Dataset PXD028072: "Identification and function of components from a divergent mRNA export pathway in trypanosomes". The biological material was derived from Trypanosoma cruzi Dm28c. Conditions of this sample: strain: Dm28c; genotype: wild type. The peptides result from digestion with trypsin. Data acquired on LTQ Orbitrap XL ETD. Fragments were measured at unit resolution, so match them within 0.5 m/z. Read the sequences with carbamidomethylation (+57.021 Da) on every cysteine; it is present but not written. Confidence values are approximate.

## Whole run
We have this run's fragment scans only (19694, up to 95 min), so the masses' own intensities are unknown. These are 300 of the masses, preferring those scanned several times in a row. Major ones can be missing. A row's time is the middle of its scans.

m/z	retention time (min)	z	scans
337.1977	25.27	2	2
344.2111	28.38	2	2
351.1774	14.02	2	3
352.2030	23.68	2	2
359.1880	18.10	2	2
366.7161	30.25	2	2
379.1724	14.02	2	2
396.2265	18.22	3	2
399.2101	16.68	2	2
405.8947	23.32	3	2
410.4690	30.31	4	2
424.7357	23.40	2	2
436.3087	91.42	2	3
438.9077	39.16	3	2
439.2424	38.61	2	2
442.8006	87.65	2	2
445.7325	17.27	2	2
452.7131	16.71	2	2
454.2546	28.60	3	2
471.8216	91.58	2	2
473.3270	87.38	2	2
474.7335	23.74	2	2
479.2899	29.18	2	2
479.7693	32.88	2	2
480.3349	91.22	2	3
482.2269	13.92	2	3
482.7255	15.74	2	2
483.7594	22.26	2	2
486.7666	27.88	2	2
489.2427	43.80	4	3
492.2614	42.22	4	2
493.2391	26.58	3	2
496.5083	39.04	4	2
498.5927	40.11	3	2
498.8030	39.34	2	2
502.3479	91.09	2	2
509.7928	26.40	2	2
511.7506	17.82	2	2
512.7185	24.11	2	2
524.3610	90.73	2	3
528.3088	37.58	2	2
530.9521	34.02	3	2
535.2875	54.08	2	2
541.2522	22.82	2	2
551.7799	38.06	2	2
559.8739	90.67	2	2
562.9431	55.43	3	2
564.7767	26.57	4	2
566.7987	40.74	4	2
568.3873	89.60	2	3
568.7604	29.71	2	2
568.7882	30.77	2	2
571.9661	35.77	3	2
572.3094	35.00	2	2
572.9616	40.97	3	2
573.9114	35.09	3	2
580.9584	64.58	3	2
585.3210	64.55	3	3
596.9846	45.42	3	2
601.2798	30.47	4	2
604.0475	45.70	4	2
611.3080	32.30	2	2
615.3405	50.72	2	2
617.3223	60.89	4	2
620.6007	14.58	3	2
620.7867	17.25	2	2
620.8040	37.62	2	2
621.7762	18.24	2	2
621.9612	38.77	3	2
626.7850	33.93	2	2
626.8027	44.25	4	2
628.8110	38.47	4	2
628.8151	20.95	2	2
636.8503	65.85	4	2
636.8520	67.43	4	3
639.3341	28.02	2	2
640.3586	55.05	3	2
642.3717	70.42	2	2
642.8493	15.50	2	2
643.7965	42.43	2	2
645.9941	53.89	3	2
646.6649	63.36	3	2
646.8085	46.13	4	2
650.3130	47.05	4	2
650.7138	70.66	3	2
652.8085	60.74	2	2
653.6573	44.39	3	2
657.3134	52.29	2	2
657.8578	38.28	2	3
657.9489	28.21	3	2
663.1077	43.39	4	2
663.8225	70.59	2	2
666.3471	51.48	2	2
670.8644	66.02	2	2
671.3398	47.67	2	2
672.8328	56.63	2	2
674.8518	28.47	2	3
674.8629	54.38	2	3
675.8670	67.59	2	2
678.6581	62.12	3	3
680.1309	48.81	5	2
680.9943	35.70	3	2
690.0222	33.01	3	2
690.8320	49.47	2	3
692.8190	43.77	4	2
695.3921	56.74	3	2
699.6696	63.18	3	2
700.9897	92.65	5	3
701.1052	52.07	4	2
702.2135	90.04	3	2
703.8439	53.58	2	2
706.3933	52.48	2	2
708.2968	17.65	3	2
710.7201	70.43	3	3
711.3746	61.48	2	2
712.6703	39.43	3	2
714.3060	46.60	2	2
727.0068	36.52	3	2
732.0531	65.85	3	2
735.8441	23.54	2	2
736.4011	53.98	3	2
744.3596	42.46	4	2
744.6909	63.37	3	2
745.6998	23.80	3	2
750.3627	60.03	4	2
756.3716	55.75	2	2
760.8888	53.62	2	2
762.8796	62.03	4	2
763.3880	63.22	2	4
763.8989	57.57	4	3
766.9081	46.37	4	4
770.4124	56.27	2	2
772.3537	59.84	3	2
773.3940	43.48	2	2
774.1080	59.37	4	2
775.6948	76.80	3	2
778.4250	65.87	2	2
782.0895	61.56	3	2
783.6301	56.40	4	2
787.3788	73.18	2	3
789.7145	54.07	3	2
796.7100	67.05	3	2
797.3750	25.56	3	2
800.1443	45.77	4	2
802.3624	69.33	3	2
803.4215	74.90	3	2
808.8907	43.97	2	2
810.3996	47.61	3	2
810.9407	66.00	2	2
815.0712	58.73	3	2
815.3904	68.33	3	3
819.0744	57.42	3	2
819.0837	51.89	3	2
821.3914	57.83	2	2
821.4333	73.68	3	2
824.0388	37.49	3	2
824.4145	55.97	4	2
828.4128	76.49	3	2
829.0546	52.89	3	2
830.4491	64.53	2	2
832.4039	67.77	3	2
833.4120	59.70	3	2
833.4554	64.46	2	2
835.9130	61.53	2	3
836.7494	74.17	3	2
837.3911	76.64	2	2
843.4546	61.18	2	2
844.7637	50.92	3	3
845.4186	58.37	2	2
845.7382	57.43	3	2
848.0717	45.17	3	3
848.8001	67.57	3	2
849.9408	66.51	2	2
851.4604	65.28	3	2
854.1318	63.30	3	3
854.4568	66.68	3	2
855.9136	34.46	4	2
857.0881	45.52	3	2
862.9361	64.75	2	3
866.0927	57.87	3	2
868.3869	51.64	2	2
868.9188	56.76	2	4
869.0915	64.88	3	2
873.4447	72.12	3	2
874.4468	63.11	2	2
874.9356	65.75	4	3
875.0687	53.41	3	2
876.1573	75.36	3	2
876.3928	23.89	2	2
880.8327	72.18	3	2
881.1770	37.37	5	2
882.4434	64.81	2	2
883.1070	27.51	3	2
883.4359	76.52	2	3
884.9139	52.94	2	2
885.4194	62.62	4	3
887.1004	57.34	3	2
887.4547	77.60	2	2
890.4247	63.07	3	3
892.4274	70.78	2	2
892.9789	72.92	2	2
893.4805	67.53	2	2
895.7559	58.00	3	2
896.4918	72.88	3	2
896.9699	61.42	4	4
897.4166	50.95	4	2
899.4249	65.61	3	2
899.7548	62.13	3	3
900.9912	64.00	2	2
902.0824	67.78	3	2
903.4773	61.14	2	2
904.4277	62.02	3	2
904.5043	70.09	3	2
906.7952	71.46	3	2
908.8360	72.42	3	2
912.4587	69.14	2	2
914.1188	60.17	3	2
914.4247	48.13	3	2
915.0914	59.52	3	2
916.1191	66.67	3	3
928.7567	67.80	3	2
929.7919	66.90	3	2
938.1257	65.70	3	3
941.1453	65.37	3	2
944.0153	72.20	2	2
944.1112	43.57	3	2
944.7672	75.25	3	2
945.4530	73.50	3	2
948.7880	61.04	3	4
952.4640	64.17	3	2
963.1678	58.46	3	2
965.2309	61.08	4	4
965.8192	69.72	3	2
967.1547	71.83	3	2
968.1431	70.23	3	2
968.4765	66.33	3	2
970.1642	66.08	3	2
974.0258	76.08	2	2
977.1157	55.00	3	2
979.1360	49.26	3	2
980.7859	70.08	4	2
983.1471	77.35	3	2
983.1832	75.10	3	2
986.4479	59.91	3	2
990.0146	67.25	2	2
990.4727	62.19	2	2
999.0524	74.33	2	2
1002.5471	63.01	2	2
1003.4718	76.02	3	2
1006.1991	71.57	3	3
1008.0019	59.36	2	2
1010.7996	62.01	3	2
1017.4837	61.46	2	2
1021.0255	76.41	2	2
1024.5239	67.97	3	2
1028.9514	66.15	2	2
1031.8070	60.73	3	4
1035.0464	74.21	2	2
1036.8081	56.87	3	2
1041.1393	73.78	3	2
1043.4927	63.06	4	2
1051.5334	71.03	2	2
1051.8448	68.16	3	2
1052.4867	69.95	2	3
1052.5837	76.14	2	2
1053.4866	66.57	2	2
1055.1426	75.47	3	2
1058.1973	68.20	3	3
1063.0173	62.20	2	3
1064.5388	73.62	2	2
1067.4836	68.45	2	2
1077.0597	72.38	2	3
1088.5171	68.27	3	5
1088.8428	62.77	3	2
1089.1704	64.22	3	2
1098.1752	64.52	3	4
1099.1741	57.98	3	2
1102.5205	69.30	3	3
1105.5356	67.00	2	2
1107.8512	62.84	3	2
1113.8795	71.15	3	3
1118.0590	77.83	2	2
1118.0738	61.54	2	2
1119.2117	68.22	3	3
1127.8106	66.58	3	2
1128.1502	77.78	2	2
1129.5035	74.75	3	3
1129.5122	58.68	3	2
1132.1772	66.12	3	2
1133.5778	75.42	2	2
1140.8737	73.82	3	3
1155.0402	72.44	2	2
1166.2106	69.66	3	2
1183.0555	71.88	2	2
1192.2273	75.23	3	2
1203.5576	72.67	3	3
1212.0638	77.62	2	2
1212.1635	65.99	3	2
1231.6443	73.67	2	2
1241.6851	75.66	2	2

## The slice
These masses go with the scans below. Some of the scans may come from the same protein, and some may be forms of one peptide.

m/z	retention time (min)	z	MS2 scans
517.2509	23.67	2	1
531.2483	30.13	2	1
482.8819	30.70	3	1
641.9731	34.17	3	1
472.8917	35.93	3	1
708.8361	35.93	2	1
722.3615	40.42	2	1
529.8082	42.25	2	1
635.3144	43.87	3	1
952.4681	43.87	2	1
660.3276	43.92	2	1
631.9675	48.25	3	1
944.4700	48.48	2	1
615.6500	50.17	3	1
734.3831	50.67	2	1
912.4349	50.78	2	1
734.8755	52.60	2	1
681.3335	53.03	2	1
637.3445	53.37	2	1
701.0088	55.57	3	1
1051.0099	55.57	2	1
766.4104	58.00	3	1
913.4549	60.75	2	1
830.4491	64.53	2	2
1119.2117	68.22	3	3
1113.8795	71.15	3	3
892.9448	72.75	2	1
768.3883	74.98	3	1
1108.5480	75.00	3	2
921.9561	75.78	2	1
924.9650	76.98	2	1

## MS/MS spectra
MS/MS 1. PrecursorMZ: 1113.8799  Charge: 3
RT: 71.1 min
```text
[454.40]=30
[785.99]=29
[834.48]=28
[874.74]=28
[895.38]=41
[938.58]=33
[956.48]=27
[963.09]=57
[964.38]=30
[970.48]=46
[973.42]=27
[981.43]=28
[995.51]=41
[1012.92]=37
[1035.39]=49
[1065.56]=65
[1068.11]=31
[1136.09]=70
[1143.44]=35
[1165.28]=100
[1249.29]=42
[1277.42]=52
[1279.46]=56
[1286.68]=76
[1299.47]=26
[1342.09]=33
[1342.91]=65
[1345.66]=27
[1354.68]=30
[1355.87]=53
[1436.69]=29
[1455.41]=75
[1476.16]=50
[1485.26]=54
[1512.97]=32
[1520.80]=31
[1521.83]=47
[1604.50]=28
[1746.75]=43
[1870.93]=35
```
Marked peaks: b11 = 1012.92 | b14 = 1342.09 | b29-18^2 or y29-18^2 = 1476.16 | y32-18^2 = 1604.50
Proposed peptide: NGVTVVAEGANMPTTTDATM(ox)EFINAGVLFAPGK
Reliability: 55%

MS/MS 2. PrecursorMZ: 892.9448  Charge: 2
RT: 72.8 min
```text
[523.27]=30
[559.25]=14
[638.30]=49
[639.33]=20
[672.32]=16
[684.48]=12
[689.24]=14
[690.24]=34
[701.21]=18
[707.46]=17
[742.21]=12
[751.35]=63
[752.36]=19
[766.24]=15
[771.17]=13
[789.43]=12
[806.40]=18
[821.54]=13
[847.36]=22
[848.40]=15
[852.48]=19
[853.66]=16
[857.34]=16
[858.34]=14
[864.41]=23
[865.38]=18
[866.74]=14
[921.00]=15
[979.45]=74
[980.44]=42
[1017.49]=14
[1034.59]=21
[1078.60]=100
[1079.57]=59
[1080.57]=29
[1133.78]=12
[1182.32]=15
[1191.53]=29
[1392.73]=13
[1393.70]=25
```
Marked peaks: y5 = 523.27 | y6 = 638.30 | y6+i = 639.33 | b7-18 = 689.24 | b7-17 = 690.24 | b7 = 707.46 | y7 = 751.35 | y7+i = 752.36 | b8-17 = 789.43 | b8 = 806.40 | y8 = 864.41 | y9 = 979.45 | y9+i = 980.44 | b10-17 = 1017.49 | b10 = 1034.59 | y10 = 1078.60 | y10+i = 1079.57 | y11 = 1191.53 | y13 = 1392.73
Proposed peptide: YSAASNIVDILDGFSGR
Reliability: 99%

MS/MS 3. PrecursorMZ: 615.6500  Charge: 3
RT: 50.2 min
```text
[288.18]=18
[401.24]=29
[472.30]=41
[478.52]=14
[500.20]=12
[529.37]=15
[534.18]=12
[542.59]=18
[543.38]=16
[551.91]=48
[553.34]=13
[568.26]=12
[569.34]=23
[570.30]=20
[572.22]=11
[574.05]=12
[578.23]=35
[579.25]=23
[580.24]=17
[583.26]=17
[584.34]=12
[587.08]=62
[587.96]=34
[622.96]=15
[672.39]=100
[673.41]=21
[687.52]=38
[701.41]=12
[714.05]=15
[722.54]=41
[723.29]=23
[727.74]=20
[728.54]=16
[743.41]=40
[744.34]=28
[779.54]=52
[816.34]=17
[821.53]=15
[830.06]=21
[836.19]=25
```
Marked peaks: y2 = 288.18 | y3 = 401.24 | y4 = 472.30 | b10^2 = 551.91 | b11-18^2 = 578.23 | b11^2 = 587.08 | b12^2 = 622.96 | y6 = 672.39 | y6+i = 673.41 | b13^2 = 687.52 | y13^2 = 722.54 | y7 = 743.41 | y14^2 or b15^2 = 779.54 | y15^2 = 830.06 | b16^2 = 836.19
Proposed peptide: DATNDKVTEQAAEAILR
Reliability: 99%

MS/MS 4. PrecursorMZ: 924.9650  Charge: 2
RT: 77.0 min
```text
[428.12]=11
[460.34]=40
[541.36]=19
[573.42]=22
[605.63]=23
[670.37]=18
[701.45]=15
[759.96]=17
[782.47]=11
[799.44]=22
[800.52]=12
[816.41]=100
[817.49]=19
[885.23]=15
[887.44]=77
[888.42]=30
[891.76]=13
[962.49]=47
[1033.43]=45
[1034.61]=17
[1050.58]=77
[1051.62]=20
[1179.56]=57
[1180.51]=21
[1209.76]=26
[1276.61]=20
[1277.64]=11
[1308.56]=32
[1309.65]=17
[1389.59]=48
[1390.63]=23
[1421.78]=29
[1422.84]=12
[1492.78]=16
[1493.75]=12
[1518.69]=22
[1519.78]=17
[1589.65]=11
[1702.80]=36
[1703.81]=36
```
Marked peaks: b5 = 428.12 | y4 = 460.34 | b6 = 541.36 | y5 = 573.42 | b7 = 670.37 | y6 = 701.45 | y14^2 = 782.47 | b8 = 799.44 | b8+i = 800.52 | y7 = 816.41 | y7+i = 817.49 | y8 = 887.44 | y8+i = 888.42 | b9 = 962.49 | b10 = 1033.43 | b10+i = 1034.61 | y9 = 1050.58 | y9+i = 1051.62 | y10 = 1179.56 | y10+i = 1180.51 | b12 = 1276.61 | b12+i = 1277.64 | y11 = 1308.56 | y11+i = 1309.65 | b13 = 1389.59 | b13+i = 1390.63 | y12 = 1421.78 | y12+i = 1422.84 | y13 = 1492.78 | y13+i = 1493.75 | b14 = 1518.69 | b14+i = 1519.78 | b15 = 1589.65 | b16 = 1702.80 | b16+i = 1703.81
Proposed peptide: DAVAALEEYADQIEALK
Reliability: 99%

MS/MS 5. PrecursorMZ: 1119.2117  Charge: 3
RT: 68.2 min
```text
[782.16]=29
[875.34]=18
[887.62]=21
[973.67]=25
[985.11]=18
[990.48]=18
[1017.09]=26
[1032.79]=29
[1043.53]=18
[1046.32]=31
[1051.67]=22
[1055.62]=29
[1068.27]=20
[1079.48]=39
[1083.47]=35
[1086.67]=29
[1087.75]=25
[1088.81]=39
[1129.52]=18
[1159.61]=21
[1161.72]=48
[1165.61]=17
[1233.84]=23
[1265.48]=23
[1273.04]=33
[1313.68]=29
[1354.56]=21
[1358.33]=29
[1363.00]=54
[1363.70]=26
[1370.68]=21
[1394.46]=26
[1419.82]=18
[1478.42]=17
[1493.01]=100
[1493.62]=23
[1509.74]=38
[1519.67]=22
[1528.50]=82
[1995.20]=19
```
Marked peaks: y10 = 973.67 | y11 = 1086.67 | y11+i = 1087.75 | b12 = 1159.61 | y12 = 1233.84 | y24^2 = 1265.48 | y26^2 = 1358.33 | b27^2 or y13 = 1363.00 | y29^2 or b29^2 = 1493.01 | y14 = 1509.74 | b30^2 = 1528.50
Proposed peptide: NGVTVVAEGANM(ox)PTTTDATM(ox)EFINAGVLFAPGK
Reliability: 90%

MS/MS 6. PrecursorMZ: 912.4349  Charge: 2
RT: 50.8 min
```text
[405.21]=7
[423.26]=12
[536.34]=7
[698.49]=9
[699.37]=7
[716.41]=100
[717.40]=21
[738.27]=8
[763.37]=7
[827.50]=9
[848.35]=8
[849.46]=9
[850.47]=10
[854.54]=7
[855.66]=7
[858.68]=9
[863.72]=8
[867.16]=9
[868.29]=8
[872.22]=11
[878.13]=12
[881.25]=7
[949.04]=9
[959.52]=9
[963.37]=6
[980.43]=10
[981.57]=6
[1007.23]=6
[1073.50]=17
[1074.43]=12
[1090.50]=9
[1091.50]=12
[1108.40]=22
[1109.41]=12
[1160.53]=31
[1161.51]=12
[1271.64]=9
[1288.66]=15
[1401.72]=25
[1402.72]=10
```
Marked peaks: y3 or b3 = 423.26 | b4 = 536.34 | y6-18 = 698.49 | y6 = 716.41 | y6+i = 717.40 | y7-17 = 827.50 | b7-17 = 848.35 | y8 = 959.52 | b8-17 = 963.37 | b8 = 980.43 | b8+i = 981.57 | y9 = 1073.50 | y9+i = 1074.43 | b9-18 = 1090.50 | b9-17 = 1091.50 | b9 = 1108.40 | b9+i = 1109.41 | y10 = 1160.53 | y10+i = 1161.51 | y11-17 = 1271.64 | y11 = 1288.66 | y12 = 1401.72 | y12+i = 1402.72
Proposed peptide: YCVLQSNDQPPVEFK
Reliability: 99%

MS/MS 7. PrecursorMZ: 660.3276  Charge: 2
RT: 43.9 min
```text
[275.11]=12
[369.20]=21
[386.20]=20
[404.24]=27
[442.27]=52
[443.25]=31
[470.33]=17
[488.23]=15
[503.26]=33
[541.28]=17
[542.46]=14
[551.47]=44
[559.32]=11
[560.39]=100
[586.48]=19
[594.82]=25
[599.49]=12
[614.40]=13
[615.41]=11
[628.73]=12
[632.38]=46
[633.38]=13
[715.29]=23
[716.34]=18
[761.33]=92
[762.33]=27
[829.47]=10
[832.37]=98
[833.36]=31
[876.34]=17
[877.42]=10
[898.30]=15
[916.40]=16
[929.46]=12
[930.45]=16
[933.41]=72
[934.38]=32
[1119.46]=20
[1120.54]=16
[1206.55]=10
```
Marked peaks: y2 = 275.11 | b3-18 = 369.20 | y3-18 = 386.20 | y3 = 404.24 | b4-18 = 470.33 | b4 = 488.23 | y4 = 503.26 | b5-18 = 541.28 | b5 = 559.32 | y9^2 = 560.39 | y10-18^2 = 594.82 | y5 = 632.38 | y5+i = 633.38 | y6 = 761.33 | y6+i = 762.33 | y7 = 832.37 | y7+i = 833.36 | b8-18 = 898.30 | b8 = 916.40 | y8 = 933.41 | y8+i = 934.38 | y9 = 1119.46 | y9+i = 1120.54 | y10 = 1206.55
Proposed peptide: LSWTAEEVEQK
Reliability: 99%

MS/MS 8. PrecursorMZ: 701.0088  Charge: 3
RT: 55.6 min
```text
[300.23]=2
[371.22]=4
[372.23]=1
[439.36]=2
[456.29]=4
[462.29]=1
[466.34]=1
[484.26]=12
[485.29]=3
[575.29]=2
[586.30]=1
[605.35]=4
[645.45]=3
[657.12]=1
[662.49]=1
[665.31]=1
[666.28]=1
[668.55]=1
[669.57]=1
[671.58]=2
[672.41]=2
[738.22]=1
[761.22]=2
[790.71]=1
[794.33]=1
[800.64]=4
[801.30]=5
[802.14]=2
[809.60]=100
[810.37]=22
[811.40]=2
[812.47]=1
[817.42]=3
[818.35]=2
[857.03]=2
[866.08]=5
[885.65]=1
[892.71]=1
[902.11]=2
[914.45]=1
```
Marked peaks: b3 = 300.23 | b4 = 371.22 | b4+i = 372.23 | a5 = 456.29 | b5 = 484.26 | b5+i = 485.29 | y11^2 = 645.45 | y14^2 = 809.60 | y7 = 817.42 | y7+i = 818.35 | y15^2 = 866.08
Proposed peptide: ADIALPCATQNELELEDAK
Reliability: 90%

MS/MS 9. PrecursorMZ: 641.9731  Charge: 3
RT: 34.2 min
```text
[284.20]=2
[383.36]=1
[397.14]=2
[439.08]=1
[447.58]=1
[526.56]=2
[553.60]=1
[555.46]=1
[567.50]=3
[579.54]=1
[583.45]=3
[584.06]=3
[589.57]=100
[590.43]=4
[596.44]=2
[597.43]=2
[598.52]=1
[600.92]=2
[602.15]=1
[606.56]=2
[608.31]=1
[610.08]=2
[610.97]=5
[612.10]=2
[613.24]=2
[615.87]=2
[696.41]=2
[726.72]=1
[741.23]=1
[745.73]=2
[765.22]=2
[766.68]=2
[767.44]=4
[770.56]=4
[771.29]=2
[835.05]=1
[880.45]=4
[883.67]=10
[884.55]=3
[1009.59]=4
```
Marked peaks: y16^3 = 589.57 | y7 = 765.22 | y14^2 = 770.56 | y16^2 = 883.67
Proposed peptide: ASPESEDVTDQPAATHIR
Reliability: 90%

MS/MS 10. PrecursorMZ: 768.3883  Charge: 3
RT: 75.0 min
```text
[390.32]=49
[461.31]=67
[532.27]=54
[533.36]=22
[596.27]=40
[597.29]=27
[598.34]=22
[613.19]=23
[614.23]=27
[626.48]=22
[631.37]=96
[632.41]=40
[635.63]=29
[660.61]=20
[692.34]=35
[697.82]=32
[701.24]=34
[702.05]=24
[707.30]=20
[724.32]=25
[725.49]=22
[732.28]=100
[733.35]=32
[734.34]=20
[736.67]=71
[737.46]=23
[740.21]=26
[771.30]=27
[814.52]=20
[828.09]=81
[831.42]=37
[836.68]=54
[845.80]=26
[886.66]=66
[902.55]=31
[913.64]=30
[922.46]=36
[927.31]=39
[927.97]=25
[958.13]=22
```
Marked peaks: y3 = 390.32 | y4 = 461.31 | y5 = 532.27 | y5+i = 533.36 | b5-18 = 596.27 | b5 = 614.23 | y6 = 631.37 | y6+i = 632.41 | b13-18^2 = 692.34 | b6 = 701.24 | b14^2 = 736.67 | b15-18^2 or b7-17 = 771.30 | y8-17 = 814.52 | b16-18^2 = 828.09 | y8 = 831.42 | y17^2 = 845.80 | b17^2 = 886.66 | y9 = 902.55 | b18^2 = 922.46 | y18^2 = 927.31
Proposed peptide: ESAYYSSQLTSAIASIVAASQR
Reliability: 90%

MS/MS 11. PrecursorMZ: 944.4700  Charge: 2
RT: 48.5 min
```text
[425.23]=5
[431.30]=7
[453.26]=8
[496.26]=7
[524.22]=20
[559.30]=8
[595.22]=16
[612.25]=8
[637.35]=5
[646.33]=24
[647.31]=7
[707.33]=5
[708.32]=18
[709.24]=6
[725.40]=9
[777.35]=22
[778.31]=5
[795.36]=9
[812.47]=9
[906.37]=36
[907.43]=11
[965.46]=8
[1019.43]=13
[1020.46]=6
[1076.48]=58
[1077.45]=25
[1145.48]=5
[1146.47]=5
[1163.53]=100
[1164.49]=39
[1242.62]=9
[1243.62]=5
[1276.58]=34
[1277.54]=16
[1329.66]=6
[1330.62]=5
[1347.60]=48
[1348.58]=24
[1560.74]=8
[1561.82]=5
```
Marked peaks: b6-17 = 425.23 | y4 = 431.30 | b7-17 = 524.22 | y5 = 559.30 | b8-17 = 595.22 | b8 = 612.25 | y6 = 646.33 | y6+i = 647.31 | b9-18 = 707.33 | b9-17 = 708.32 | b9-17+i = 709.24 | b9 = 725.40 | y7 = 777.35 | y7+i = 778.31 | b10-17 = 795.36 | b10 = 812.47 | y8 = 906.37 | y8+i = 907.43 | b12-17 = 965.46 | y9 = 1019.43 | y9+i = 1020.46 | y10 = 1076.48 | y10+i = 1077.45 | y11-18 = 1145.48 | y11-17 = 1146.47 | y11 = 1163.53 | y11+i = 1164.49 | b14 = 1242.62 | b14+i = 1243.62 | y12 = 1276.58 | y12+i = 1277.54 | y13 = 1347.60 | y13+i = 1348.58 | y16 = 1560.74 | y16+i = 1561.82
Proposed peptide: AANAGGVAISGLEMSQNAAR
Reliability: 99%

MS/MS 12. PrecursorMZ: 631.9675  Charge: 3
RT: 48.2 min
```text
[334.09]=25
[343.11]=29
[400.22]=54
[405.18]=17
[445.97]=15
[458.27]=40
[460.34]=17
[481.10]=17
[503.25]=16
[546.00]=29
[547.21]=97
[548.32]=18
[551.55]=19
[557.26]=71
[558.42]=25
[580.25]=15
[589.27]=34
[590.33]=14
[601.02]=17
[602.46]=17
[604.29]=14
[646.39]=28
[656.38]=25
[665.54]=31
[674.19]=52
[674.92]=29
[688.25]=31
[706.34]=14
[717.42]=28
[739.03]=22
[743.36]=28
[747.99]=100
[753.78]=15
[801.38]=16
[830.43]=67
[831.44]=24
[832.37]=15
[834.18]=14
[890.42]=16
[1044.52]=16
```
Marked peaks: y4 = 400.22 | b8^2 = 445.97 | y9-18^2 = 458.27 | b9^2 = 481.10 | y10^2 = 503.25 | y5 = 547.21 | y5+i = 548.32 | b11-18^2 = 580.25 | b11^2 = 589.27 | y6 = 646.39 | b6 = 656.38 | b13-18^2 = 665.54 | b13^2 = 674.19 | y7 = 717.42 | b14-18^2 = 739.03 | b14^2 = 747.99 | b7-18 = 801.38 | b8 = 890.42
Proposed peptide: HAFGDQYAATDAVFPAGR
Reliability: 99%

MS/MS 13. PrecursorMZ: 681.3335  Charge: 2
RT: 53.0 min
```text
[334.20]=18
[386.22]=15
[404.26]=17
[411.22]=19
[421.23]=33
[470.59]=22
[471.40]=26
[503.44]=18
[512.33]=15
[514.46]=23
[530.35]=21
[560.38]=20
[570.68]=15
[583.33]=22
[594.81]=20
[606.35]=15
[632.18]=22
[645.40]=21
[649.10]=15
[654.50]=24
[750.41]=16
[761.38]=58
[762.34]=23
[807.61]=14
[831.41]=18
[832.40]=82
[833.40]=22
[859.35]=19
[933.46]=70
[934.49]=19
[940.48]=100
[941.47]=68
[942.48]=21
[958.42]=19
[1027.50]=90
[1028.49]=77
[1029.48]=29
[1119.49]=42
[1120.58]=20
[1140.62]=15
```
Against scan 7, this peptide measures about 42.01 Da heavier. Recurring here: that scan's y3, y5, y6, y7, y8, y9 and y9^2. Moved by the same mass: that scan's b4 to 530.35, b8 to 958.42.
Marked peaks: y3-18 = 386.22 | y3 = 404.26 | b3-18 = 411.22 | b4-18 = 512.33 | b4 = 530.35 | y9^2 = 560.38 | b5-18 = 583.33 | y5 = 632.18 | y6 = 761.38 | y6+i = 762.34 | a7 = 831.41 | y7 = 832.40 | y7+i = 833.40 | b7 = 859.35 | y8 = 933.46 | y8+i = 934.49 | b8-18 = 940.48 | b8-18+i = 941.47 | b8 = 958.42 | y9 = 1119.49 | y9+i = 1120.58
Proposed peptide: (ac)-LSWTAEEVEQK
Reliability: 70%

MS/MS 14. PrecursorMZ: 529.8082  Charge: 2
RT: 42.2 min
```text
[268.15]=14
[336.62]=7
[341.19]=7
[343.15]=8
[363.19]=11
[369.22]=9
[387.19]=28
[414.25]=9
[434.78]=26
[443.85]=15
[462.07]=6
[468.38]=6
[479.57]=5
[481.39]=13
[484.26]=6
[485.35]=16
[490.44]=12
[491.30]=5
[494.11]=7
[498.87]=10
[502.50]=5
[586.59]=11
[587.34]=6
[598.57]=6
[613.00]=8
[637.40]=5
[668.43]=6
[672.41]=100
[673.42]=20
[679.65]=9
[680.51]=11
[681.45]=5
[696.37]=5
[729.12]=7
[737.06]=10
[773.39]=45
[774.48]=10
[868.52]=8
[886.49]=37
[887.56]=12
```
Marked peaks: b3-18 = 268.15 | y6^2 = 336.62 | y3 = 363.19 | b4-18 = 369.22 | b4 = 387.19 | y8-18^2 = 434.78 | y8^2 = 443.85 | b5 = 484.26 | y9-18^2 = 485.35 | a7 = 668.43 | y6 = 672.41 | y6+i = 673.42 | b7 = 696.37 | y7 = 773.39 | y7+i = 774.48 | y8-18 = 868.52 | y8 = 886.49 | y8+i = 887.56
Proposed peptide: ATLTPLVSEK
Reliability: 99%

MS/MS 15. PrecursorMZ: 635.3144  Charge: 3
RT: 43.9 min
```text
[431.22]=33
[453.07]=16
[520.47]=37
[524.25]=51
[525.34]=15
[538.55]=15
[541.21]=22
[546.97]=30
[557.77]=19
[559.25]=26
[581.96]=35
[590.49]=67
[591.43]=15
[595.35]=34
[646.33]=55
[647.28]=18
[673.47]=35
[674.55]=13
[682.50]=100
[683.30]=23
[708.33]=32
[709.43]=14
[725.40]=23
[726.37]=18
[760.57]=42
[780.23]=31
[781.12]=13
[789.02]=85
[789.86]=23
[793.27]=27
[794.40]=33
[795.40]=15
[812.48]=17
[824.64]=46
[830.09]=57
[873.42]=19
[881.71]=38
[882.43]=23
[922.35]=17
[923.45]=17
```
Relative to scan 11, this peptide measures about 16.00 Da heavier. The peaks in common include scan 11's b9, b10, y4, y5 and y6. Shifted by that mass: that scan's y7 to 793.27, y8 to 922.35.
Marked peaks: y4 = 431.22 | b7-17 = 524.25 | b7-17+i = 525.34 | b7 = 541.21 | y10^2 = 546.97 | y5 = 559.25 | y11^2 = 590.49 | y6 = 646.33 | y6+i = 647.28 | b15^2 = 673.47 | y13^2 = 682.50 | b9-17 = 708.33 | b9-17+i = 709.43 | b9 = 725.40 | y15^2 = 760.57 | y16^2 = 789.02 | y7 = 793.27 | b17^2 = 794.40 | b10 = 812.48 | y17^2 = 824.64 | b18^2 = 830.09 | y18^2 = 881.71 | y8 = 922.35
Proposed peptide: AANAGGVAISGLEM(ox)SQNAAR
Reliability: 99%

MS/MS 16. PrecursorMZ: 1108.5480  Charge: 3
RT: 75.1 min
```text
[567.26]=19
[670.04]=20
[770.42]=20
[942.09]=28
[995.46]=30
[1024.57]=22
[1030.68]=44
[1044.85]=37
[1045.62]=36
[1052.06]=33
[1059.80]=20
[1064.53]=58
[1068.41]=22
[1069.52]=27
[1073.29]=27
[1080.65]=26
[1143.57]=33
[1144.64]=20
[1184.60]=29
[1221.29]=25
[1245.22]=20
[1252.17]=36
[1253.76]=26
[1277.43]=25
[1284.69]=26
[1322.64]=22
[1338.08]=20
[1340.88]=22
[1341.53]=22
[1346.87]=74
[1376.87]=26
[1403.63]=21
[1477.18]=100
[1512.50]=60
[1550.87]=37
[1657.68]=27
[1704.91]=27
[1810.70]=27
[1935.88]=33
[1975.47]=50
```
Marked peaks: b8 = 770.42 | b11-17 = 995.46 | y11-17 = 1069.52 | b12 = 1143.57 | b12+i = 1144.64 | y25^2 = 1277.43 | b27-18^2 or b27-17^2 = 1338.08 | b14 = 1341.53 | b27^2 = 1346.87 | b28^2 = 1403.63 | y29^2 or b29^2 = 1477.18 | b30^2 = 1512.50
Proposed peptide: NGVTVVAEGANMPTTTDATMEFINAGVLFAPGK
Reliability: 60%

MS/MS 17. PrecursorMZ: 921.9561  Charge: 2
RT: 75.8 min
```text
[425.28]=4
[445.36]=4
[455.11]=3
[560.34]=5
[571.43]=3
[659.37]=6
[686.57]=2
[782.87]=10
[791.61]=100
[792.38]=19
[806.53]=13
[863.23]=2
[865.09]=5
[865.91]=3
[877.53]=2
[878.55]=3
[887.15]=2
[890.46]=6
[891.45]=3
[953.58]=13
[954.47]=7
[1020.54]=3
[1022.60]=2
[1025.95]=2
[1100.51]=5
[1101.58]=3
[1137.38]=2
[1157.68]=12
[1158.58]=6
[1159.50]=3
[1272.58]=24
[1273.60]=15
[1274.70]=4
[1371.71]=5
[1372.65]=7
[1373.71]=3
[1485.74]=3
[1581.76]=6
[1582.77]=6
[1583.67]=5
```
Marked peaks: y4 = 445.36 | b4-17 = 455.11 | y5 = 560.34 | b5 = 571.43 | y6 = 659.37 | y14-18^2 or y14-17^2 = 782.87 | y14^2 = 791.61 | y7 = 806.53 | y15^2 = 865.09 | b8 = 890.46 | b8+i = 891.45 | y8 = 953.58 | y8+i = 954.47 | b9-17 = 1020.54 | y9 = 1100.51 | y9+i = 1101.58 | y10 = 1157.68 | y10+i = 1158.58 | y11 = 1272.58 | y11+i = 1273.60 | y12 = 1371.71 | b13 = 1485.74
Proposed peptide: NFPLVDGFFFVDSNPK
Reliability: 99%

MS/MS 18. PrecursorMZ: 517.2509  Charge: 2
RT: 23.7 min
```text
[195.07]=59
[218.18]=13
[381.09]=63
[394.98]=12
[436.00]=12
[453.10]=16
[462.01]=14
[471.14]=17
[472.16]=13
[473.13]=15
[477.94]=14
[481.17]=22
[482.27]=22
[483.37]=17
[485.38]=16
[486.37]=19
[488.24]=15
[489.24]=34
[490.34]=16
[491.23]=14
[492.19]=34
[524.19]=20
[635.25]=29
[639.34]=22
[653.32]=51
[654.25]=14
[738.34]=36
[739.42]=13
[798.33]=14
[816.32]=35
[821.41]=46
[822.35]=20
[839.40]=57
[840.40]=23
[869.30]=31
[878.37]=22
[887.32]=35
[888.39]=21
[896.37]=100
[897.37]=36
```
Marked peaks: b2 = 195.07 | y2 = 218.18 | y3 = 381.09 | b5 = 524.19 | b6-18 = 635.25 | y5 = 639.34 | b6 = 653.32 | b6+i = 654.25 | y6 = 738.34 | y6+i = 739.42 | b7-18 = 798.33 | b7 = 816.32 | y7 = 839.40 | y7+i = 840.40 | b8-18 = 869.30 | y8-18 = 878.37 | b8 = 887.32 | b8+i = 888.39 | y8 = 896.37 | y8+i = 897.37
Proposed peptide: HGTVEEYAK
Reliability: 99%

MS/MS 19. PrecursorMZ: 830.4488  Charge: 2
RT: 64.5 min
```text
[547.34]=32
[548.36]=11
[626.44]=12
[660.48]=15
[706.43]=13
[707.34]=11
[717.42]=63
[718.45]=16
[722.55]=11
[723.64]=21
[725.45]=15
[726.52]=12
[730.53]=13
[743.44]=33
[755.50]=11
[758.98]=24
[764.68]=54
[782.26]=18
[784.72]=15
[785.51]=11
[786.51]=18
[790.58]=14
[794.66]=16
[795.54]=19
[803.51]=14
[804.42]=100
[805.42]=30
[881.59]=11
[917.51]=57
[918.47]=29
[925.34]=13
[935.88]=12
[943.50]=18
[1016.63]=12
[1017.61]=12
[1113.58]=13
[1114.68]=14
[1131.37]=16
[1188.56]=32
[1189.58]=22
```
Marked peaks: y5 = 547.34 | y5+i = 548.36 | y6 = 660.48 | y7 = 717.42 | y7+i = 718.45 | b8-18 = 725.45 | y15^2 = 730.53 | b8 = 743.44 | y8 = 804.42 | y8+i = 805.42 | y9 = 917.51 | y9+i = 918.47 | b10 = 943.50 | y10 = 1016.63 | b12 = 1113.58 | y12 = 1188.56 | y12+i = 1189.58
Proposed peptide: SLSALGDVISGLAQNSK
Reliability: 99%

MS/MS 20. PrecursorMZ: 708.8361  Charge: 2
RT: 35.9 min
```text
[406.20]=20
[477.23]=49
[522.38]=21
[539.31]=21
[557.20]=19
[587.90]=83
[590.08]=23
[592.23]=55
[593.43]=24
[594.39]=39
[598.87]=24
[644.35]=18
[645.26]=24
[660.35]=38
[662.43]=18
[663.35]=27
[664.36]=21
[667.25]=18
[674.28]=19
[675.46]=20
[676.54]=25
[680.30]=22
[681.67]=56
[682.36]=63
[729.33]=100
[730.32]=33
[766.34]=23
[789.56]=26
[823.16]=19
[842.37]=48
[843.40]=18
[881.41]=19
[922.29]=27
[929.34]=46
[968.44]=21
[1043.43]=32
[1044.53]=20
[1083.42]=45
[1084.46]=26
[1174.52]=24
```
Marked peaks: y3 = 406.20 | y4 = 477.23 | y9^2 = 522.38 | b5-18 = 557.20 | y10^2 = 587.90 | y5 = 592.23 | y11^2 = 644.35 | y6 = 729.33 | y6+i = 730.32 | y7 = 842.37 | y7+i = 843.40 | b8-18 = 922.29 | y8 = 929.34 | y9 = 1043.43 | y9+i = 1044.53 | y10 = 1174.52
Proposed peptide: EIMNSIHDACVK
Reliability: 99%

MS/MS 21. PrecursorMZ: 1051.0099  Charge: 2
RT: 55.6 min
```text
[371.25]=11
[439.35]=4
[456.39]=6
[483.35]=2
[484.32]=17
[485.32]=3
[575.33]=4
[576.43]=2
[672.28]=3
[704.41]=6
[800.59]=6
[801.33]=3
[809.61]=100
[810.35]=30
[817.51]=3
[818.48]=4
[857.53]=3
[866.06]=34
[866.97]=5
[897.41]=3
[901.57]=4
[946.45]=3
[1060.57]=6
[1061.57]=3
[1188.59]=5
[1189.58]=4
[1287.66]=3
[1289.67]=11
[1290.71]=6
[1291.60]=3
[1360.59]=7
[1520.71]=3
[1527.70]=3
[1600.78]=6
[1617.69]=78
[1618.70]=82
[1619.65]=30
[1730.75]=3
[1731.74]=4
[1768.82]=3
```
Same neutral mass as scan 8, in a different charge state and at about the same time. Recurring here: scan 8's b4, b5, y7, y14^2 and y15^2.
Marked peaks: b4 = 371.25 | a5 = 456.39 | b5 = 484.32 | b5+i = 485.32 | y5 = 575.33 | y6 = 704.41 | y14^2 = 809.61 | y7 = 817.51 | y15^2 = 866.06 | y16^2 = 901.57 | y8 = 946.45 | y9 = 1060.57 | y9+i = 1061.57 | y10 = 1188.59 | y10+i = 1189.58 | y11 = 1289.67 | y11+i = 1290.71 | y12 = 1360.59 | y13 = 1520.71 | y14-17 = 1600.78 | y14 = 1617.69 | y14+i = 1618.70 | y15 = 1730.75 | y15+i = 1731.74 | b16 = 1768.82
Proposed peptide: ADIALPCATQNELELEDAK
Reliability: 99%

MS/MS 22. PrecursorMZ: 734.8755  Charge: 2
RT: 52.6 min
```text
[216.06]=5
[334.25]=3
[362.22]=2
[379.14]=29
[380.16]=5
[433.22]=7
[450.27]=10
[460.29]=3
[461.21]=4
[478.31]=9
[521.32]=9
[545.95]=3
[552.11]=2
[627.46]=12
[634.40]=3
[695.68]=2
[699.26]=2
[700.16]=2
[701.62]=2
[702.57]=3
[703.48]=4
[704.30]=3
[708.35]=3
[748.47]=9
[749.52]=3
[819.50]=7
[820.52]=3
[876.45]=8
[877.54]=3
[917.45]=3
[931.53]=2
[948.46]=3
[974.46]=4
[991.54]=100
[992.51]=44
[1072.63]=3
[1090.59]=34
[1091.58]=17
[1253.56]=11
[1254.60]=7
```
Marked peaks: b2 = 216.06 | b3-17 = 362.22 | b3 = 379.14 | b3+i = 380.16 | y4-17 = 433.22 | y4 = 450.27 | b4-18 = 460.29 | b4-17 = 461.21 | b4 = 478.31 | y5 = 521.32 | y11^2 = 545.95 | y12^2 = 627.46 | y6 = 634.40 | y7 = 748.47 | y7+i = 749.52 | y8 = 819.50 | y8+i = 820.52 | y9 = 876.45 | y9+i = 877.54 | b9-17 = 931.53 | b9 = 948.46 | y10-17 = 974.46 | y10 = 991.54 | y10+i = 992.51 | y11-18 = 1072.63 | y11 = 1090.59 | y11+i = 1091.58 | y12 = 1253.56 | y12+i = 1254.60
Proposed peptide: TNYVN(deam)GANIAGFVK
Reliability: 95%

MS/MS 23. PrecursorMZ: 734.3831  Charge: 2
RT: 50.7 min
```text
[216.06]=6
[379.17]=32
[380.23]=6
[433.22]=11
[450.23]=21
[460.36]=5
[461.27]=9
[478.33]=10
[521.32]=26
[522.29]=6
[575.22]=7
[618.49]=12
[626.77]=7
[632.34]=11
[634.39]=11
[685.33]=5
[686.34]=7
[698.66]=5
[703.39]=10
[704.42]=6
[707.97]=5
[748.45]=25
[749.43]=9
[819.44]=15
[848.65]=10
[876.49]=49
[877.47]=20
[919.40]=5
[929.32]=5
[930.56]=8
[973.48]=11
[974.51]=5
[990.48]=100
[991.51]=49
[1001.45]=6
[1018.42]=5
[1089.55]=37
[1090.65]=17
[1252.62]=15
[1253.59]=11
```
Compared with scan 22, the neutral mass is about 0.98 Da lighter. Shared peaks include scan 22's b3, b4, y4, y5, y6, y7, y8 and y9.
Marked peaks: b2 = 216.06 | b3 = 379.17 | b3+i = 380.23 | y4-17 = 433.22 | y4 = 450.23 | b4-18 = 460.36 | b4-17 = 461.27 | b4 = 478.33 | y5 = 521.32 | y5+i = 522.29 | b5-17 = 575.22 | y12^2 = 626.77 | b6-17 = 632.34 | y6 = 634.39 | b7-17 = 703.39 | b7-17+i = 704.42 | y7 = 748.45 | y7+i = 749.43 | y8 = 819.44 | y9 = 876.49 | y9+i = 877.47 | a9 = 919.40 | b9-18 = 929.32 | b9-17 = 930.56 | y10-17 = 973.48 | y10-17+i = 974.51 | y10 = 990.48 | y10+i = 991.51 | b10-17 = 1001.45 | b10 = 1018.42 | y11 = 1089.55 | y11+i = 1090.65 | y12 = 1252.62 | y12+i = 1253.59
Proposed peptide: TNYVNGANIAGFVK
Reliability: 99%

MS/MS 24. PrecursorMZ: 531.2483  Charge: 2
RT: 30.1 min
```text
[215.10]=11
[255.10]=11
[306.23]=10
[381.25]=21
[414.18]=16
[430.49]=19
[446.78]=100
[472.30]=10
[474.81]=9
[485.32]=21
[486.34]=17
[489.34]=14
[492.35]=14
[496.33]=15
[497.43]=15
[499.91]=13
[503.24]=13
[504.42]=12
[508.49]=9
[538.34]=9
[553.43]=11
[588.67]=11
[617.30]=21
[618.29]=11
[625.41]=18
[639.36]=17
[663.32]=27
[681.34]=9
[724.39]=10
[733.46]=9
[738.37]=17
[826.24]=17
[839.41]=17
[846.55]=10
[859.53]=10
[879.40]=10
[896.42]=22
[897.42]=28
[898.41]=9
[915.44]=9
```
Compared with scan 18, the neutral mass is about 27.99 Da heavier. Recurring here: that scan's y3, y5, y6, y7 and y8. Moved by the same mass: scan 18's b6 to 681.34, b8 to 915.44.
Marked peaks: y3 = 381.25 | y5 = 639.36 | b6-18 = 663.32 | b6 = 681.34 | y6 = 738.37 | b7-18 = 826.24 | y7 = 839.41 | y8-17 = 879.40 | y8 = 896.42 | b8-18 = 897.42 | b8-18+i = 898.41 | b8 = 915.44
Proposed peptide: (fo)-HGTVEEYAK
Reliability: 90%

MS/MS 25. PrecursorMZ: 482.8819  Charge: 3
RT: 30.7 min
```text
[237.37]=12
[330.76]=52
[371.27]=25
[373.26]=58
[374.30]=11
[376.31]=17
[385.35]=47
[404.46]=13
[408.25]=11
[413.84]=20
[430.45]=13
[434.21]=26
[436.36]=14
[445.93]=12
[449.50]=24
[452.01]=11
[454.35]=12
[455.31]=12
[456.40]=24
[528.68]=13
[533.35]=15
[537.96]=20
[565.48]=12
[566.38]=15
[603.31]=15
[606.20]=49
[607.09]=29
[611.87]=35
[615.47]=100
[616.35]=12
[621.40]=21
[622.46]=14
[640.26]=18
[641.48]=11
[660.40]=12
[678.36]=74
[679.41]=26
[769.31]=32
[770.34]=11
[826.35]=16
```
Marked peaks: y3 = 373.26 | y3+i = 374.30 | b7-18^2 = 376.31 | b7^2 = 385.35 | y7^2 = 404.46 | b8^2 = 413.84 | b4 = 454.35 | b10^2 = 537.96 | y5-18 = 603.31 | y11^2 = 615.47 | y5 = 621.40 | b6 = 640.26 | y6-18 = 660.40 | y6 = 678.36 | y6+i = 679.41 | b7 = 769.31 | b7+i = 770.34 | b8 = 826.35
Proposed peptide: GCVHDAEGFTPEK
Reliability: 99%

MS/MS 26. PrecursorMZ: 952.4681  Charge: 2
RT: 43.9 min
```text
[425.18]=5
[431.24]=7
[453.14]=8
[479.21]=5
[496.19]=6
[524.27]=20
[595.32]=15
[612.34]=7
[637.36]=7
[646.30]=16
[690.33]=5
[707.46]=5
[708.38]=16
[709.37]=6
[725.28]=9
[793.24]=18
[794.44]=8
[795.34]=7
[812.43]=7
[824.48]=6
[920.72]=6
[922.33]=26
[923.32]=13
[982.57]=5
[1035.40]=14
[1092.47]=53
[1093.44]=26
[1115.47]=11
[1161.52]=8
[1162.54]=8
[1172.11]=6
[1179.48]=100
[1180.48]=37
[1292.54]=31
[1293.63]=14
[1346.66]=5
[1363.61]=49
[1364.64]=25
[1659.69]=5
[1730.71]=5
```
The same neutral mass as scan 15, at another charge and at about the same time. The peaks in common include that scan's b9, b10, y4, y6, y7, y8 and y17^2.
Marked peaks: b6-17 = 425.18 | y4 = 431.24 | b7-17 = 524.27 | b8-17 = 595.32 | b8 = 612.34 | y6 = 646.30 | b9-18 = 707.46 | b9-17 = 708.38 | b9-17+i = 709.37 | b9 = 725.28 | y7 = 793.24 | y7+i = 794.44 | b10 = 812.43 | y17^2 = 824.48 | y8 = 922.33 | y8+i = 923.32 | b12 = 982.57 | y9 = 1035.40 | y10 = 1092.47 | y10+i = 1093.44 | y11-18 = 1161.52 | y11-17 = 1162.54 | y11 = 1179.48 | y11+i = 1180.48 | y12 = 1292.54 | y12+i = 1293.63 | y13-17 = 1346.66 | y13 = 1363.61 | y13+i = 1364.64
Proposed peptide: AANAGGVAISGLEM(ox)SQNAAR
Reliability: 99%

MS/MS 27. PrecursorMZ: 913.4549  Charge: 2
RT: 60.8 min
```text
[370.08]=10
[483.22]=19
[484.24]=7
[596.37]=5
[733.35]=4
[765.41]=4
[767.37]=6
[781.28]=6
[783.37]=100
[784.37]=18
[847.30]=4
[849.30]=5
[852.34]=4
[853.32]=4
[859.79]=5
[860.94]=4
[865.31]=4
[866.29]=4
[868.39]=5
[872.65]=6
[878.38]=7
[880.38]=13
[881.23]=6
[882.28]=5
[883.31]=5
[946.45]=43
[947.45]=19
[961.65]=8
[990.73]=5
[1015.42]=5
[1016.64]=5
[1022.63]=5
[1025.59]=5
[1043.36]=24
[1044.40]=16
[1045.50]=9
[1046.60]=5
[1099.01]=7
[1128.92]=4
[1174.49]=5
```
Marked peaks: y8-18 = 765.41 | b6 = 781.28 | y8 = 783.37 | y8+i = 784.37 | a7 = 852.34 | b7 = 880.38 | b7+i = 881.23 | y9 = 946.45 | y9+i = 947.45 | a8 = 1015.42 | b8 = 1043.36 | b8+i = 1044.40 | y10 = 1045.50 | y10+i = 1046.60 | y11 = 1174.49
Proposed peptide: LFEFDEVYPPAATQAK
Reliability: 90%

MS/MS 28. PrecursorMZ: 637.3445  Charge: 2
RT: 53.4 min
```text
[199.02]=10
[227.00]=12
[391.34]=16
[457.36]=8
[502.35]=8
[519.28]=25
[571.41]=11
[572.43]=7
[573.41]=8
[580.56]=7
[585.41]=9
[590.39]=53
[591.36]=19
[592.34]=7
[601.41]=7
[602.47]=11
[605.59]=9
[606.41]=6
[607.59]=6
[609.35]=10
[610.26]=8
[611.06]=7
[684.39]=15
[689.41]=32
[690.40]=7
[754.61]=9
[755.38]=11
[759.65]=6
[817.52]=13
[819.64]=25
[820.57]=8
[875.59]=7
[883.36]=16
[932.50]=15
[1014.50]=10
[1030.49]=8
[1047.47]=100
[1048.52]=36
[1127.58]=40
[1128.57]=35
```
Marked peaks: y3 = 391.34 | b4 = 457.36 | y4-17 = 502.35 | y4 = 519.28 | y5-17 = 573.41 | b5 = 585.41 | y5 = 590.39 | y5+i = 591.36 | b6 = 684.39 | y6 = 689.41 | y6+i = 690.40 | b7 = 755.38 | y7 = 817.52 | b8 = 883.36 | y8 = 932.50 | b9 = 1014.50 | y9-17 = 1030.49 | y9 = 1047.47 | y9+i = 1048.52 | b10 = 1127.58 | b10+i = 1128.57
Proposed peptide: LIDDQVAQMIK
Reliability: 99%

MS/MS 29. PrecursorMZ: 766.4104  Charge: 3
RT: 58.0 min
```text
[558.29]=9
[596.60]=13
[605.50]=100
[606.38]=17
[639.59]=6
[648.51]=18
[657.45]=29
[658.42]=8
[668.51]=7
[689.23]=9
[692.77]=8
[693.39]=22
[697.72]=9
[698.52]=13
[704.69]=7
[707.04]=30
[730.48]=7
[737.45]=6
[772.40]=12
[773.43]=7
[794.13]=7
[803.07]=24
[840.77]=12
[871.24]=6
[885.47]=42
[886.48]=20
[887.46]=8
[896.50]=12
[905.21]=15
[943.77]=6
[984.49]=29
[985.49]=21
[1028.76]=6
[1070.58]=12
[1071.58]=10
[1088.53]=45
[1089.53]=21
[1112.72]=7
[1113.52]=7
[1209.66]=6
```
Marked peaks: y4 = 558.29 | y10^2 = 605.50 | y5 or b13^2 = 657.45 | y12-18^2 = 668.51 | b6 = 693.39 | b14^2 = 707.04 | y6 = 772.40 | y6+i = 773.43 | y15^2 = 803.07 | y7 = 885.47 | y7+i = 886.48 | y8 = 984.49 | y8+i = 985.49 | b11-18 = 1070.58 | b11-18+i = 1071.58 | b11 = 1088.53 | b11+i = 1089.53 | y9 = 1112.72 | y10 = 1209.66
Proposed peptide: LELVHTPPGGSPQVLDVYTFK
Reliability: 99%

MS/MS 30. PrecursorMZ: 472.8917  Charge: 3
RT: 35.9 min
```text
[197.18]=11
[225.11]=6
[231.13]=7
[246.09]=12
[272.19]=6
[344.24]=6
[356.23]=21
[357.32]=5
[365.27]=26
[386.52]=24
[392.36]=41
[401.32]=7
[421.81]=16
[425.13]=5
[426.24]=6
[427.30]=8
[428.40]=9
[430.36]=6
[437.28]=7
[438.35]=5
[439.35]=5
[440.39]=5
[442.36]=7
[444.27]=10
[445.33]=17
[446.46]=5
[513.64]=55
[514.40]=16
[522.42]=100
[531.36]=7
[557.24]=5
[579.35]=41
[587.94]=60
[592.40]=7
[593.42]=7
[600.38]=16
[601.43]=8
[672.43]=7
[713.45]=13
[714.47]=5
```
Same neutral mass as scan 20, at another charge and at about the same time. The peaks in common include that scan's y5, y9^2 and y10^2.
Marked peaks: b2-18 = 225.11 | y2 = 246.09 | b3-18 or y6-18^2 = 356.23 | y6^2 = 365.27 | y10^3 = 392.36 | y7^2 = 421.81 | y9^2 = 522.42 | b5-18 = 557.24 | y10^2 = 587.94 | y5 = 592.40
Proposed peptide: EIMNSIHDACVK
Reliability: 99%

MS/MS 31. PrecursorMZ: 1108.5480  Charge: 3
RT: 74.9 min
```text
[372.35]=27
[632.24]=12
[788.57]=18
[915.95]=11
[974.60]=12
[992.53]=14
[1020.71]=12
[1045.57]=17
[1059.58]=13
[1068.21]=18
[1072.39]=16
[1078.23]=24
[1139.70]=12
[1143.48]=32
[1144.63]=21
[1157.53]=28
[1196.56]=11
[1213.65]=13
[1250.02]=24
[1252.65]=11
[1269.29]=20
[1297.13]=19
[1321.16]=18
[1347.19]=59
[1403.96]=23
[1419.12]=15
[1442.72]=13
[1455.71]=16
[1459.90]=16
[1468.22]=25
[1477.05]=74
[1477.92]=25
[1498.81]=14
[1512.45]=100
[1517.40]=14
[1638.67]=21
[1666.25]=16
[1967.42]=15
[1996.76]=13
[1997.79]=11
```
Marked peaks: y4 or b4 = 372.35 | y6 = 632.24 | y8 = 788.57 | b19^2 = 915.95 | b12 = 1143.48 | b12+i = 1144.63 | y23^2 = 1213.65 | b26^2 = 1297.13 | b15 = 1442.72 | y29^2 or b29^2 = 1477.05 | b30^2 = 1512.45
Proposed peptide: NGVTVVAEGANMPTTTDATMEFINAGVLFAPGK
Reliability: 60%

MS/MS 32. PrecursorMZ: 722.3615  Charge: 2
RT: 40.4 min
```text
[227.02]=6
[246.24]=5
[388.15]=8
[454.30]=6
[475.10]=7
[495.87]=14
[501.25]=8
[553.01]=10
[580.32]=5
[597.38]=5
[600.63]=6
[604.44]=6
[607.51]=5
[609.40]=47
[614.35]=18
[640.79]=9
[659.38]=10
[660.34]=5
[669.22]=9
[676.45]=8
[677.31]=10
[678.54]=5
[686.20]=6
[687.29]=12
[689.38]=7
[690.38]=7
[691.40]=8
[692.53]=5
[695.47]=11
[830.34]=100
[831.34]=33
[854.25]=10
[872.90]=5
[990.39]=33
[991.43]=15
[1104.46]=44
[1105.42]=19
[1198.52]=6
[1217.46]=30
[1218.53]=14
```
Marked peaks: b2 = 227.02 | y2 = 246.24 | b4 = 454.30 | y4 = 475.10 | y8^2 = 495.87 | y9^2 = 553.01 | b5-17 = 597.38 | y5 = 604.44 | y10^2 = 609.40 | b5 = 614.35 | y7 = 830.34 | y7+i = 831.34 | y8 = 990.39 | y8+i = 991.43 | y9 = 1104.46 | y9+i = 1105.42 | b10 = 1198.52 | y10 = 1217.46 | y10+i = 1218.53
Proposed peptide: IIINCPEENDVK
Reliability: 99%

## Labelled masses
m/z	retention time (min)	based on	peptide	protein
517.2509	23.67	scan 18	HGTVEEYAK	Glutamate dehydrogenase (O61083)
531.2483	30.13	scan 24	(fo)-HGTVEEYAK	Glutamate dehydrogenase (O61083)
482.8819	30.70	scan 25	GCVHDAEGFTPEK	Glutamate dehydrogenase (O61083)
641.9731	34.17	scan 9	ASPESEDVTDQPAATHIR	Putative retrotransposon hot spot (RHS) protein (A0A2V2UMT8)
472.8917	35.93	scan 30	EIMNSIHDACVK	Glutamate dehydrogenase (O61083)
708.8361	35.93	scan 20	EIMNSIHDACVK	Glutamate dehydrogenase (O61083)
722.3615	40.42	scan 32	IIINCPEENDVK	Putative retrotransposon hot spot (RHS) protein (A0A2V2UMT8)
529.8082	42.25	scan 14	ATLTPLVSEK	Putative retrotransposon hot spot (RHS) protein (A0A2V2UMT8)
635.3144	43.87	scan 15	AANAGGVAISGLEM(ox)SQNAAR	Glutamate dehydrogenase (O61083)
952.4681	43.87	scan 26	AANAGGVAISGLEM(ox)SQNAAR	Glutamate dehydrogenase (O61083)
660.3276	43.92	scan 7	LSWTAEEVEQK	Glutamate dehydrogenase (O61083)
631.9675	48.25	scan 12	HAFGDQYAATDAVFPAGR	Isocitrate dehydrogenase [NADP] (V5B9G3)
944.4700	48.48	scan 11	AANAGGVAISGLEMSQNAAR	Glutamate dehydrogenase (O61083)
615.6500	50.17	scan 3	DATNDKVTEQAAEAILR	Isocitrate dehydrogenase [NADP] (V5B9G3)
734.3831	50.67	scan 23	TNYVNGANIAGFVK	Glutamate dehydrogenase (O61083)
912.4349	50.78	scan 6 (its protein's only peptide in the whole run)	YCVLQSNDQPPVEFK	S-phase kinase-associated protein (V5BRY3) (rests on one peptide)
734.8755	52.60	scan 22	TNYVN(deam)GANIAGFVK	Glutamate dehydrogenase (O61083)
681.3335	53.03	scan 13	(ac)-LSWTAEEVEQK (uncertain)	Glutamate dehydrogenase (O61083), if the peptide is right
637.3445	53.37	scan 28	LIDDQVAQMIK	Isocitrate dehydrogenase [NADP] (V5B9G3)
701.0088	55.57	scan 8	ADIALPCATQNELELEDAK	Glutamate dehydrogenase (O61083)
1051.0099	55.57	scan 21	ADIALPCATQNELELEDAK	Glutamate dehydrogenase (O61083)
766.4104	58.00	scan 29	LELVHTPPGGSPQVLDVYTFK	Isocitrate dehydrogenase [NADP] (V5B9G3)
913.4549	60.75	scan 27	LFEFDEVYPPAATQAK	Kinesin-like protein (V5BWY3)
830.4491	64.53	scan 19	SLSALGDVISGLAQNSK	Kinesin-like protein (V5BWY3)
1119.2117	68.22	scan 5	NGVTVVAEGANM(ox)PTTTDATM(ox)EFINAGVLFAPGK	Glutamate dehydrogenase (O61083)
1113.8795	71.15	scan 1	NGVTVVAEGANMPTTTDATM(ox)EFINAGVLFAPGK (uncertain)	Glutamate dehydrogenase (O61083), if the peptide is right
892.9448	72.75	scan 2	YSAASNIVDILDGFSGR	Putative retrotransposon hot spot (RHS) protein (A0A2V2UMT8)
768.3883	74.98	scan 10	ESAYYSSQLTSAIASIVAASQR	Kinesin-like protein (V5BWY3)
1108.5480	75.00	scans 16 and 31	NGVTVVAEGANMPTTTDATMEFINAGVLFAPGK (uncertain)	Glutamate dehydrogenase (O61083), if the peptide is right
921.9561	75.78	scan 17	NFPLVDGFFFVDSNPK	Putative retrotransposon hot spot (RHS) protein (A0A2V2UMT8)
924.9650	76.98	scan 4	DAVAALEEYADQIEALK	Kinesin-like protein (V5BWY3)

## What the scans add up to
- Scans 2, 9, 14, 17 and 32: 5 peptides of Putative retrotransposon hot spot (RHS) protein (C4B63_164g21, A0A2V2UMT8). These scans cover residues 18-35, 156-165, 377-393, 444-455 and 671-686 of its 800 residues.
- Scans 3, 12, 28 and 29: 4 peptides of Isocitrate dehydrogenase [NADP] (TCDM_07659, V5B9G3). These scans cover residues 75-91, 158-196 and 272-282 of its 433 residues.
- Scans 4, 10, 19 and 27: 4 peptides of Kinesin-like protein (TCDM_00513, V5BWY3). These scans cover residues 356-372, 431-452, 530-545 and 742-758 of its 823 residues.
- Scans 5, 7, 8, 11, 15, 18, 20, 21, 22, 23, 24, 25, 26 and 30: 8 peptides of Glutamate dehydrogenase (C4B63_57g131, O61083). These scans cover residues 266-278, 290-298, 315-333, 338-401, 404-415 and 423-436 of its 447 residues. Scans 1, 13, 16 and 31 may belong here too.